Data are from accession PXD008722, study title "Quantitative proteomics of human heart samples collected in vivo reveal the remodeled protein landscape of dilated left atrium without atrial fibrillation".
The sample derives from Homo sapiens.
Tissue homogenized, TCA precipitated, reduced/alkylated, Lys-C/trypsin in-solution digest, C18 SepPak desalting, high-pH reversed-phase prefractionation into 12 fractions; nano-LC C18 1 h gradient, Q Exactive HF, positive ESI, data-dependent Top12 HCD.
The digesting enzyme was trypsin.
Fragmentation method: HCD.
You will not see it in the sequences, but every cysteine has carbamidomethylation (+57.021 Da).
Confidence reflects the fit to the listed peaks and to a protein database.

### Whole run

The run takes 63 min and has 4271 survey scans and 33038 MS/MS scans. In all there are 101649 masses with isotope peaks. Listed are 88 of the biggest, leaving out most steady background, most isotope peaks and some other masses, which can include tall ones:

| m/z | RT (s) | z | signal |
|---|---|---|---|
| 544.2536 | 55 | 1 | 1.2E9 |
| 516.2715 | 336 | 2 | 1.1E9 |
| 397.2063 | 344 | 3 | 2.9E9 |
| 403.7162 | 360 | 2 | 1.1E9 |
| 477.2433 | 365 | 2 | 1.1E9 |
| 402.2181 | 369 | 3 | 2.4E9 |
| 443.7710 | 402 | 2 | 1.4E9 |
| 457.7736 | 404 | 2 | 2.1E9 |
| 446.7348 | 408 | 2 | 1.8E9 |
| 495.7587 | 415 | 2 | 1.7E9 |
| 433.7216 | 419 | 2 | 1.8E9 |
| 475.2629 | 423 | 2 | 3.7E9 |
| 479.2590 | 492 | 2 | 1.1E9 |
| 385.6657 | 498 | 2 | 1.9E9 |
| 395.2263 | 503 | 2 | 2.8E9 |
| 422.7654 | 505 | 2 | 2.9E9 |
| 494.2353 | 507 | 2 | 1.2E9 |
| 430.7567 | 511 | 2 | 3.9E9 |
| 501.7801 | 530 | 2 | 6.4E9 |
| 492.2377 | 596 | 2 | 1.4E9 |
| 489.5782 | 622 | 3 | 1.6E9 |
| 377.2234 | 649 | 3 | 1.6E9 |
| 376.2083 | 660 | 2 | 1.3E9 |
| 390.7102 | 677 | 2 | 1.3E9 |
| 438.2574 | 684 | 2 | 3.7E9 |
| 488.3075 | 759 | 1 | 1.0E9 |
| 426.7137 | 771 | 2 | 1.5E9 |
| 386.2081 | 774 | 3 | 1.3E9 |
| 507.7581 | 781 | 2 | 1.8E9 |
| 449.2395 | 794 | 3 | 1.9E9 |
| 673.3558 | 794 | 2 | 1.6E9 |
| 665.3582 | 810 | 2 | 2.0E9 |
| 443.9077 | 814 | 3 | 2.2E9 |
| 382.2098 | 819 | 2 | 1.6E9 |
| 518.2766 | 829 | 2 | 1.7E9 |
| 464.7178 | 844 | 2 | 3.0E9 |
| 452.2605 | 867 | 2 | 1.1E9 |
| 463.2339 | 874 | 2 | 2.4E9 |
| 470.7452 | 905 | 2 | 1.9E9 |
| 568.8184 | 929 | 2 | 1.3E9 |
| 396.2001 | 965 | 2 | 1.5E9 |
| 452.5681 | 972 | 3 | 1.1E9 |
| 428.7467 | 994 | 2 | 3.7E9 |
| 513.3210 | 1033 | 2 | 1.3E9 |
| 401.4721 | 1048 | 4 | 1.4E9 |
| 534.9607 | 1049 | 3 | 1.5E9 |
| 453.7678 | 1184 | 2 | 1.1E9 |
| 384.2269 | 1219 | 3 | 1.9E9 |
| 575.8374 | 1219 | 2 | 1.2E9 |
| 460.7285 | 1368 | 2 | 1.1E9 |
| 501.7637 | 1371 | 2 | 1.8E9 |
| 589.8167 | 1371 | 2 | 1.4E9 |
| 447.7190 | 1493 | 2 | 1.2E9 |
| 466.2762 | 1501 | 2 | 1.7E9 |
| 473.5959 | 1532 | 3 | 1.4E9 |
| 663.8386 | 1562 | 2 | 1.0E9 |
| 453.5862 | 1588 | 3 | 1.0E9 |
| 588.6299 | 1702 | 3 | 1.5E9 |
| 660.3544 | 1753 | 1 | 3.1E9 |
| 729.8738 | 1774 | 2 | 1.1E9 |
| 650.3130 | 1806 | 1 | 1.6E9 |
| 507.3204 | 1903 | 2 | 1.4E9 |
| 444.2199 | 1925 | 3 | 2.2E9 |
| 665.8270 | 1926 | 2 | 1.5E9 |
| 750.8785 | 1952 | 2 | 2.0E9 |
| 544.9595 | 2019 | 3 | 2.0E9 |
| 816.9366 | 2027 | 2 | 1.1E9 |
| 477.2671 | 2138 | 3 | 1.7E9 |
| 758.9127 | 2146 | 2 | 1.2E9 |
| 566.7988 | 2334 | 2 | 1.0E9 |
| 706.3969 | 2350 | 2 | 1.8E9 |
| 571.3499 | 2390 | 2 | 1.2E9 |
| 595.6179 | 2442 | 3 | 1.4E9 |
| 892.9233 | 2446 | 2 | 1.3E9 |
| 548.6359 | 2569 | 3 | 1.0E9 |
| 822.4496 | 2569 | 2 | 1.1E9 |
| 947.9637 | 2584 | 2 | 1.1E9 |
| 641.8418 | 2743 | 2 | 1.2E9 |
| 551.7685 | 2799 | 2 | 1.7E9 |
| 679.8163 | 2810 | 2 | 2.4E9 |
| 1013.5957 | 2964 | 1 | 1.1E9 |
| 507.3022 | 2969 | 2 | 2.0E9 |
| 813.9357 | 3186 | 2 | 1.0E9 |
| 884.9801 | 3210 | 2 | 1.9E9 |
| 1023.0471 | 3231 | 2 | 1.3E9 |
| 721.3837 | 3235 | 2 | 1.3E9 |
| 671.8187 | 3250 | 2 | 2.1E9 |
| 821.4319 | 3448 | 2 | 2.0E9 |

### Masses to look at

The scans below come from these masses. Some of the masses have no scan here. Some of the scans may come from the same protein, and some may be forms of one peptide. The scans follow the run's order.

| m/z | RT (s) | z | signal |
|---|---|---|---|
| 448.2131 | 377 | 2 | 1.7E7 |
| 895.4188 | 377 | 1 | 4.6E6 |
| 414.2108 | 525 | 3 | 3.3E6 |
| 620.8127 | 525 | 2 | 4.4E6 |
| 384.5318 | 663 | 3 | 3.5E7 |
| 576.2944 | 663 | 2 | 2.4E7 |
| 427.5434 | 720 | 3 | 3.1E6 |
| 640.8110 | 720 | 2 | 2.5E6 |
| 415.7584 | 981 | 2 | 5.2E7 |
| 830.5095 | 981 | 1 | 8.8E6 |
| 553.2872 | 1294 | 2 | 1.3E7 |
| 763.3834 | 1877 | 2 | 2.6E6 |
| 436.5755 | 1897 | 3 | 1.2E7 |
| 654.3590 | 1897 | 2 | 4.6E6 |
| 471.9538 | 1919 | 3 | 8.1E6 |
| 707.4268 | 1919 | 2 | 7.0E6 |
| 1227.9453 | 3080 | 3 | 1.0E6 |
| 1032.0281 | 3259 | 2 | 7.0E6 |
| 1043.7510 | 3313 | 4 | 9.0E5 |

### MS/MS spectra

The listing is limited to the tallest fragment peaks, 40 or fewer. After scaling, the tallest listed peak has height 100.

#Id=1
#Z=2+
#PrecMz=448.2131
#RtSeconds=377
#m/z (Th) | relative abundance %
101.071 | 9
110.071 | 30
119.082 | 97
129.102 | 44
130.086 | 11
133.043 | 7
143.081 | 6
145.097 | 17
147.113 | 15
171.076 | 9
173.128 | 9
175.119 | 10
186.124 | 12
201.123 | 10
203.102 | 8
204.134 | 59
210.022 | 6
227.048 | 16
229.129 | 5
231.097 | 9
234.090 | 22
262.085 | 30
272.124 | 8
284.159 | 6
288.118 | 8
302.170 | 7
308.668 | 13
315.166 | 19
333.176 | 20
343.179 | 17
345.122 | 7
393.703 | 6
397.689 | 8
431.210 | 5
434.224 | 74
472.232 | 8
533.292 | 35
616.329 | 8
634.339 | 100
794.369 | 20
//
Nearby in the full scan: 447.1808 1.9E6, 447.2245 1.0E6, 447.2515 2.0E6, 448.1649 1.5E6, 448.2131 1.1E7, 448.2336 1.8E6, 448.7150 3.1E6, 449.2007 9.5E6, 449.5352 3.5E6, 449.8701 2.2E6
Call: TCTVTEGK [99%]
Protein: Obscurin (OBSCN, Q5VST9)
Annotated peaks: y(1) (147.113), y(2) (204.134), y(3) (333.176), y(4) (434.224), y(5) (533.292), y(6) (634.339), y(7) (794.369), y(7)^2 (397.689), b(2) (262.085), y(1)-H2O (129.102), y(1)-NH3 (130.086), y(2)-H2O (186.124), y(3)-H2O (315.166), y(6)-H2O (616.329), y(6)-H2O^2 (308.668), b(3)-H2O (345.122), a(2) (234.090), int(TV-CO) (173.128), int(TV) (201.123), int(TE-CO) (203.102), int(TE) (231.097), int(TVT-H2O) (284.159), int(TEG) (288.118), int(TVT) (302.170), int(TVTE) (431.210), Imm-C(cam) (133.043)

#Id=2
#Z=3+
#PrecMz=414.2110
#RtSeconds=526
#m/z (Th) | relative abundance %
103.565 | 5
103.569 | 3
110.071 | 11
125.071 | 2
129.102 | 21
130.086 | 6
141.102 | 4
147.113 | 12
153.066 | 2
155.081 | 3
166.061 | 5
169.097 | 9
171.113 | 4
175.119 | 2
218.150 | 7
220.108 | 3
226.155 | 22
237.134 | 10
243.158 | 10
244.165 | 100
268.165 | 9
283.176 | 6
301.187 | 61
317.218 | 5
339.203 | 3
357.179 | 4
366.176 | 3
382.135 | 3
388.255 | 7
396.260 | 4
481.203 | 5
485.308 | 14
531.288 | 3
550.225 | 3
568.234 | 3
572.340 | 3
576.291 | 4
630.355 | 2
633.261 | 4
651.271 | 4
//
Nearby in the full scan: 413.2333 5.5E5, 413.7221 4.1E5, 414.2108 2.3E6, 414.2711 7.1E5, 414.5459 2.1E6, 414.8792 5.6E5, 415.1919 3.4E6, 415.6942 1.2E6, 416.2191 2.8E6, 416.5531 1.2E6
Call: VHEDSTSPAVAK [99%]
Protein: Transforming acidic coiled-coil-containing protein 2 (TACC2, O95359)
Annotated peaks: y(1) (147.113), y(2) (218.150), y(3) (317.218), y(4) (388.255), y(5) (485.308), y(5)^2 (243.158), y(6) (572.340), b(2) (237.134), b(3) (366.176), b(4) (481.203), b(5) (568.234), y(1)-H2O (129.102), y(1)-NH3 (130.086), b(5)-H2O (550.225), b(6)-H2O (651.271), int(PAV) (268.165), int(PAVA) (339.203), int(TSPA) (357.179), int(HED) (382.135), Imm-H (110.071)

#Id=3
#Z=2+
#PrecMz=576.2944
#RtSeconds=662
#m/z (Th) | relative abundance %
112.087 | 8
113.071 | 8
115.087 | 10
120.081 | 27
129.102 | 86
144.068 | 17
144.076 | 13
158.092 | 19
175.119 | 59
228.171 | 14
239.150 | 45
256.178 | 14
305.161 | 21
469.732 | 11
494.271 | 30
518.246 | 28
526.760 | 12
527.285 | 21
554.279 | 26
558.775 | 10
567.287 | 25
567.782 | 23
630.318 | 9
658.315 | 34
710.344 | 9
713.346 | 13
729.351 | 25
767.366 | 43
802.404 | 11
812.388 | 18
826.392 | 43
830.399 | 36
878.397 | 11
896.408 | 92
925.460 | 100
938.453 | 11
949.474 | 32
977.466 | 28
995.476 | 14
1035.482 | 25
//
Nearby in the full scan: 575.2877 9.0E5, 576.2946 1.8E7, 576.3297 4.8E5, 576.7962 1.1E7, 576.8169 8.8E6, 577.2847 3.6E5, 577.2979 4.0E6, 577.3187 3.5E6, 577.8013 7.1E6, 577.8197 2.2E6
Call: VREGSEATFR [99%]
Protein: Obscurin (OBSCN, Q5VST9)
Annotated peaks: y(1) (175.119), y(4) (494.271), y(6) (710.344), y(7) (767.366), y(8) (896.408), y(9)^2 (526.760), b(2) (256.178), b(6) (658.315), b(7) (729.351), b(8) (830.399), b(9) (977.466), y(1)-NH3 (158.092), y(2)-NH3 (305.161), y(8)-H2O (878.397), y(9)-NH3 (1035.482), y(9)-NH3^2 (518.246), b(2)-NH3 (239.150), b(8)-H2O (812.388), a(6) (630.318), a(8) (802.404), a(9) (949.474), precursor-H2O^2 (567.287), precursor-NH3^2 (567.782), Imm-R-NH3 (112.087), Imm-F (120.081)

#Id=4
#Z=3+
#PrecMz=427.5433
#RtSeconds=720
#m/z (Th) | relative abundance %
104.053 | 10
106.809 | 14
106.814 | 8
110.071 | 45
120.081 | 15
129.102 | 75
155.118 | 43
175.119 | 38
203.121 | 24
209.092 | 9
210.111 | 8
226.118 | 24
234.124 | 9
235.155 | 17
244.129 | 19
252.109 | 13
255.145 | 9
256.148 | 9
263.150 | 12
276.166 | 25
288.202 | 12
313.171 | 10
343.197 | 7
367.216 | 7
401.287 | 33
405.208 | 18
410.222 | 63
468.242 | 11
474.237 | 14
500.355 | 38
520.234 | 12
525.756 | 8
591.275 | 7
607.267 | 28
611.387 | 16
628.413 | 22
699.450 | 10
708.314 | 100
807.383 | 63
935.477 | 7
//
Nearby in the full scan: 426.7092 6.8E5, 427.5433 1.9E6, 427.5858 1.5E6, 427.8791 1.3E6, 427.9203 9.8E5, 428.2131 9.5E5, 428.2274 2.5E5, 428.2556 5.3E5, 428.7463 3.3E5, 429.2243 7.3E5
Call: VMDKVTSDETR [99%]
Protein: Transforming acidic coiled-coil-containing protein 2 (TACC2, O95359)
Annotated peaks: y(1) (175.119), y(2) (276.166), y(3) (405.208), y(4) (520.234), y(5) (607.267), y(6) (708.314), y(7) (807.383), y(8) (935.477), y(8)^2 (468.242), y(9)^2 (525.756), y(10)^2 (591.275), b(4) (474.237), y(4)-NH3^2 (252.109), a(2) (203.121), int(DK) (244.129), int(DKV) (343.197), Imm-M (104.053)

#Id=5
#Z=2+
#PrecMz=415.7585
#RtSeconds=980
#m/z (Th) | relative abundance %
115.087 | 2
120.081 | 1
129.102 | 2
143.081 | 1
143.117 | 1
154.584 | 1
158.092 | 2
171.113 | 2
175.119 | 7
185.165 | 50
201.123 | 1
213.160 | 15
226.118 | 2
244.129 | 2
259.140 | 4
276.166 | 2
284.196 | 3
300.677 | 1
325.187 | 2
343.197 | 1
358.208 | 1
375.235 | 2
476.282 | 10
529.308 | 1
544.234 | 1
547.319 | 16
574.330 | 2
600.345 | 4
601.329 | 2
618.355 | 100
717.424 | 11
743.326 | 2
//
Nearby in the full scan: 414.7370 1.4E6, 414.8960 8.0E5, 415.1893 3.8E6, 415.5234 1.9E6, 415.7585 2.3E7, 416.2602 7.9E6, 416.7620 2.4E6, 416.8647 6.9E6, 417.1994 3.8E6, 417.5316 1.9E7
Call: LVAATVTR [99%]
Protein: Obscurin (OBSCN, Q5VST9)
Annotated peaks: y(1) (175.119), y(2) (276.166), y(3) (375.235), y(4) (476.282), y(5) (547.319), y(6) (618.355), y(7) (717.424), b(2) (213.160), b(3) (284.196), y(1)-NH3 (158.092), y(2)-NH3 (259.140), y(3)-NH3 (358.208), y(5)-H2O (529.308), y(6)-H2O (600.345), y(6)-NH3 (601.329), y(6)-H2O^2 (300.677), a(2) (185.165), int(AA-CO) (115.087), int(AA) (143.081), int(VA-CO) (143.117), int(VA) (171.113), int(TV) (201.123), int(AAT-H2O) (226.118), int(AAT) (244.129), int(VAAT) (343.197)

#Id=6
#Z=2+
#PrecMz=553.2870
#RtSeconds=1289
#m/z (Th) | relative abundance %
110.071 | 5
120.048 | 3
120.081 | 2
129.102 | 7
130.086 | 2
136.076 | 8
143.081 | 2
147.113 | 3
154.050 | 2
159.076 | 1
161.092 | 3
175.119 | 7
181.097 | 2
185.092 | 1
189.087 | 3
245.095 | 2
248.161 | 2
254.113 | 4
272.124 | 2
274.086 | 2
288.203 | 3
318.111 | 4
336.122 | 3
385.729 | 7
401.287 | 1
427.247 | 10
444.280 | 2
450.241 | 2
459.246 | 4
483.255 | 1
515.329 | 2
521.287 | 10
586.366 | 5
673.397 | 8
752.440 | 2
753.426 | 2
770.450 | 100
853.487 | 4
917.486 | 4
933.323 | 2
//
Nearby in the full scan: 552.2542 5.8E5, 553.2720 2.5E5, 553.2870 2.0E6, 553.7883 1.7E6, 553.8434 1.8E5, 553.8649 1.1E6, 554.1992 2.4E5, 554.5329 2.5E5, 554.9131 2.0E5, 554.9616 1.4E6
Call: TSM(+15.99)PSANIIR [99%]
Protein: Bone morphogenetic protein 10 (BMP10, O95393)
Annotated peaks: y(1) (175.119), y(2) (288.203), y(3) (401.287), y(4) (515.329), y(5) (586.366), y(6) (673.397), y(7) (770.450), y(7)^2 (385.729), y(8) (917.486), y(8)^2 (459.246), b(2) (189.087), b(3) (336.122), y(7)-H2O (752.440), y(7)-NH3 (753.426), y(8)-CH4SO (853.487), y(8)-CH4SO^2 (427.247), y(8)-H2O^2 (450.241), b(3)-CH4SO (272.124), b(3)-H2O (318.111), a(2) (161.092), precursor-CH4SO^2 (521.287), int(SA) (159.076), int(PS) (185.092), int(M(+15.99)P) (245.095), int(PSANI) (483.255)

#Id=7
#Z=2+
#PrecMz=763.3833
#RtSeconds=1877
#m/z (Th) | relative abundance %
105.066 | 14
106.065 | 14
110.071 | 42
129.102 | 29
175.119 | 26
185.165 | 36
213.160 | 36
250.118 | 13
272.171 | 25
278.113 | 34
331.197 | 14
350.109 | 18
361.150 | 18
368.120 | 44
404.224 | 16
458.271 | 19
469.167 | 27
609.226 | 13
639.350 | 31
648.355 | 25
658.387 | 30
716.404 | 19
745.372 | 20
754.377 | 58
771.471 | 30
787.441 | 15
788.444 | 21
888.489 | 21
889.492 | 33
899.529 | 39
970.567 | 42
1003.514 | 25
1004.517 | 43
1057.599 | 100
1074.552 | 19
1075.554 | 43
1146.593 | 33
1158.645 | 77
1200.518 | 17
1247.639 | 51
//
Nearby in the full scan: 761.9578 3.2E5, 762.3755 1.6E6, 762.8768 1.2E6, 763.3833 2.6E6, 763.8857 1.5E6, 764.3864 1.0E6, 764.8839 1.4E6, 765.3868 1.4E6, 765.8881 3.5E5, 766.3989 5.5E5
Call: DDHTSAQLTVSVPR [99%]
Protein: Obscurin (OBSCN, Q5VST9)
Annotated peaks: y(1) (175.119), y(2) (272.171), y(4) (458.271), y(6) (658.387), y(7) (771.471), y(8) (899.529), y(9) (970.567), y(10) (1057.599), y(11) (1158.645), y(12)^2 (648.355), b(3) (368.120), b(4) (469.167), y(12)-H2O^2 (639.350), b(3)-H2O (350.109), b(6)-H2O (609.226), precursor-H2O^2 (754.377), Imm-H (110.071)

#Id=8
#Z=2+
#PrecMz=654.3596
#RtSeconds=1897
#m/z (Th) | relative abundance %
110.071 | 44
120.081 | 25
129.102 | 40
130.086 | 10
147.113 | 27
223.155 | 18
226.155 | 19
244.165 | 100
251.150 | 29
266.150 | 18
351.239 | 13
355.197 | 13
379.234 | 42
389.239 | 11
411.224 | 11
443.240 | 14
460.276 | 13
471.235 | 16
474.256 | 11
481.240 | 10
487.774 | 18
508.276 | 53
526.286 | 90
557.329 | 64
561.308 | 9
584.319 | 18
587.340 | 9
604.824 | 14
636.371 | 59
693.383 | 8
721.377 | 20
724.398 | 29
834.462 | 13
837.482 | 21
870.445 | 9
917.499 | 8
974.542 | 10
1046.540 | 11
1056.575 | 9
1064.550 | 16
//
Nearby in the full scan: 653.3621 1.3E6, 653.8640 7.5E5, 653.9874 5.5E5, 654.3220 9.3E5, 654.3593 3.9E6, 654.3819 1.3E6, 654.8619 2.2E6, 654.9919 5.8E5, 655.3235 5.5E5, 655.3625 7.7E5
Call: VSFHLHITEPK [99%]
Protein: Obscurin (OBSCN, Q5VST9)
Annotated peaks: y(1) (147.113), y(2) (244.165), y(4) (474.256), y(5) (587.340), y(6) (724.398), y(7) (837.482), y(8) (974.542), y(8)^2 (487.774), y(9)^2 (561.308), y(10)^2 (604.824), b(4) (471.235), b(5) (584.319), b(6) (721.377), b(7) (834.462), b(9) (1064.550), y(1)-H2O (129.102), y(1)-NH3 (130.086), y(2)-H2O (226.155), y(3)-H2O (355.197), b(8)-H2O (917.499), b(9)-H2O (1046.540), a(4) (443.240), a(6) (693.383), int(HL-CO) (223.155), int(HL) (251.150), int(HITE) (481.240), Imm-H (110.071), Imm-F (120.081)

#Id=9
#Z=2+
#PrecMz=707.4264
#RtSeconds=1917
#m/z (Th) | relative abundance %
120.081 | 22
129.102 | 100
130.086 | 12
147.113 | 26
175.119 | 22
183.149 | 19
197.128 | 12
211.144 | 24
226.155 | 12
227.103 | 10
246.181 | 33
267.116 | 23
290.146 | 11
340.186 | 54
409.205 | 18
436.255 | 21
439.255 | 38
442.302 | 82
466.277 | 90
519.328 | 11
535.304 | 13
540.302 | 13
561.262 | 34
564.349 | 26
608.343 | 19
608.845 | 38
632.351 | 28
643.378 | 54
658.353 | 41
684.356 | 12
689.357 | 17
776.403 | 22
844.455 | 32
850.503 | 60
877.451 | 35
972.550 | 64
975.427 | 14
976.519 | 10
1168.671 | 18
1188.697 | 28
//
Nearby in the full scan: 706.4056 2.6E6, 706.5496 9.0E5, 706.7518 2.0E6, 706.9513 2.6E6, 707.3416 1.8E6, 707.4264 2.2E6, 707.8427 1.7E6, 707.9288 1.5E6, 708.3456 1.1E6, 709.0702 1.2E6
Call: KPPLQPPVDPVVK [99%]
Protein: Obscurin (OBSCN, Q5VST9)
Annotated peaks: y(1) (147.113), y(2) (246.181), y(4) (442.302), y(8) (850.503), y(11) (1188.697), y(12)^2 (643.378), b(2) (226.155), b(5) (564.349), b(9) (972.550), b(10)^2 (535.304), b(11) (1168.671), y(1)-H2O (129.102), y(1)-NH3 (130.086), y(5)-NH3 (540.302), int(PPVD) (409.205), int(PPLQ) (436.255)

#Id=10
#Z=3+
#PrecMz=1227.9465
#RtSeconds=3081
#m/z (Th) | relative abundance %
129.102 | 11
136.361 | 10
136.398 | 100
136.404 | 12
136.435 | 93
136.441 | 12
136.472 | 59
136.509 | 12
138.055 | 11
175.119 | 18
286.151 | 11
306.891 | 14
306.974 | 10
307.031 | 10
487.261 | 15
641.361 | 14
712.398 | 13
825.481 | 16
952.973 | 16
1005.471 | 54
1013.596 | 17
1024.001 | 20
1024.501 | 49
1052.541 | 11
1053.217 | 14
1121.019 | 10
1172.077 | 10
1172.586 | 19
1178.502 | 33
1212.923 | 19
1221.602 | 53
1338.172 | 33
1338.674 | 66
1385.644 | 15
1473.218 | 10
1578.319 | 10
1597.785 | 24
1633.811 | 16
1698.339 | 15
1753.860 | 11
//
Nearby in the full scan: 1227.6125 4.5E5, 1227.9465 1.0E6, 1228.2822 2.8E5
Call: REPAPNAPGDIAAAFPAERDSSTPYQEIAAVPSAGR isolated at M+2 [60%] or none of these [40%]
Protein: Transforming acidic coiled-coil-containing protein 2 (TACC2, O95359), if the peptide is right
Annotated peaks: y(1) (175.119), y(5) (487.261), y(16) (1633.811), y(18)^2 (952.973), y(26)^2 (1338.172), b(2) (286.151), b(10) (1005.471), b(20)^2 (1024.001), precursor-NH3^3 (1221.602), b(20)^2 M+1 (1024.501), y(26)^2 M+1 (1338.674)

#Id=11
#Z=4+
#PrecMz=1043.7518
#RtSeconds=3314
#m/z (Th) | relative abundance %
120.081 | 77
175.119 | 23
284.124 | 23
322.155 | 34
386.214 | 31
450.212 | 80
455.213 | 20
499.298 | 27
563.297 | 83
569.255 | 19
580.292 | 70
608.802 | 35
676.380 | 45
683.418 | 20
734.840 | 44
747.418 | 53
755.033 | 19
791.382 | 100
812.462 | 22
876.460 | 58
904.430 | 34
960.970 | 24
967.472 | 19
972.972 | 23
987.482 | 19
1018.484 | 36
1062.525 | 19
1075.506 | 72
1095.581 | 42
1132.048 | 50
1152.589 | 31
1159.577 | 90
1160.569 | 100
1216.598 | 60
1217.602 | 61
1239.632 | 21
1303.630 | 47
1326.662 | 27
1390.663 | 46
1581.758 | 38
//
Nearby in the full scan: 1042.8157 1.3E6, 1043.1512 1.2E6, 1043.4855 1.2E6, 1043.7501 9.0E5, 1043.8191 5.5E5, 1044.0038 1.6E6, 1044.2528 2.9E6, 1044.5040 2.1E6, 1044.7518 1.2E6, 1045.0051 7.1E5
Call: KEELNEMISHEQLPELDNLGLDSFSSGPGEEALLQM(+15.99)R [99%]
Protein: Bone morphogenetic protein 10 (BMP10, O95393)
Annotated peaks: y(1) (175.119), y(2) (322.155), y(3) (450.212), y(4) (563.297), y(5) (676.380), y(6) (747.418), y(7) (876.460), y(9) (1062.525), y(10) (1159.577), y(10)^2 (580.292), y(11) (1216.598), y(11)^2 (608.802), y(12) (1303.630), y(13) (1390.663), b(8) (987.482), b(12)^2 (734.840), b(13) (1581.758), b(13)^2 (791.382), b(15)^2 (904.430), b(16)^2 (960.970), b(17)^2 (1018.484), b(18)^2 (1075.506), b(19)^2 (1132.048), b(19)^3 (755.033), b(20)^2 (1160.569), y(3)-CH4SO (386.214), y(4)-CH4SO (499.298), y(6)-CH4SO (683.418), y(7)-CH4SO (812.462), y(10)-CH4SO (1095.581), y(12)-CH4SO (1239.632), y(13)-CH4SO (1326.662), int(PGE) (284.124), int(PELD) (455.213), int(PELDN) (569.255), Imm-F (120.081), y(11) M+1 (1217.602)

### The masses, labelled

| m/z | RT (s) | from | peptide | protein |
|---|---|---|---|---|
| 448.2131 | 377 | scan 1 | TCTVTEGK | OBSCN |
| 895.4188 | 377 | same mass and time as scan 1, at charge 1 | TCTVTEGK | OBSCN |
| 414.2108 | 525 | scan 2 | VHEDSTSPAVAK | TACC2 |
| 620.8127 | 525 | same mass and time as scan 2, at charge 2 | VHEDSTSPAVAK | TACC2 |
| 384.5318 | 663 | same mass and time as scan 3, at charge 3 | VREGSEATFR | OBSCN |
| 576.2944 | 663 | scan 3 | VREGSEATFR | OBSCN |
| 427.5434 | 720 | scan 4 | VMDKVTSDETR | TACC2 |
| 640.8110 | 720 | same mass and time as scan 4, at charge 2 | VMDKVTSDETR | TACC2 |
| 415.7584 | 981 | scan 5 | LVAATVTR | OBSCN |
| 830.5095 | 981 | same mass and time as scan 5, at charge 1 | LVAATVTR | OBSCN |
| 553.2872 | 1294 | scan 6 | TSM(+15.99)PSANIIR | BMP10 |
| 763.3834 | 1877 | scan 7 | DDHTSAQLTVSVPR | OBSCN |
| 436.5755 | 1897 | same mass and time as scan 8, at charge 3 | VSFHLHITEPK | OBSCN |
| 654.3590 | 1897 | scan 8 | VSFHLHITEPK | OBSCN |
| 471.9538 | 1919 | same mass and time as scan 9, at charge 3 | KPPLQPPVDPVVK | OBSCN |
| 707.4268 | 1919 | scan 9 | KPPLQPPVDPVVK | OBSCN |
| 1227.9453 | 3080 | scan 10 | REPAPNAPGDIAAAFPAERDSSTPYQEIAAVPSAGR isolated at M+2 (uncertain) | TACC2, if the peptide is right |
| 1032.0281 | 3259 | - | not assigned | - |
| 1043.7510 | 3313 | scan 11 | KEELNEMISHEQLPELDNLGLDSFSSGPGEEALLQM(+15.99)R | BMP10 |

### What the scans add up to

- Scans 1, 3, 5, 7, 8 and 9: 6 peptides of Obscurin (OBSCN, Q5VST9). These scans cover residues 121-130, 246-253, 510-522, 855-862, 1153-1163 and 1884-1897 of its 7968 residues.
- Scans 2 and 4: 2 peptides of Transforming acidic coiled-coil-containing protein 2 (TACC2, O95359). These scans cover residues 555-566 and 1841-1851 of its 2948 residues. Scan 10 may belong here too.
- Scans 6 and 11: 2 peptides of Bone morphogenetic protein 10 (BMP10, O95393). These scans cover residues 97-106 and 267-303 of its 424 residues.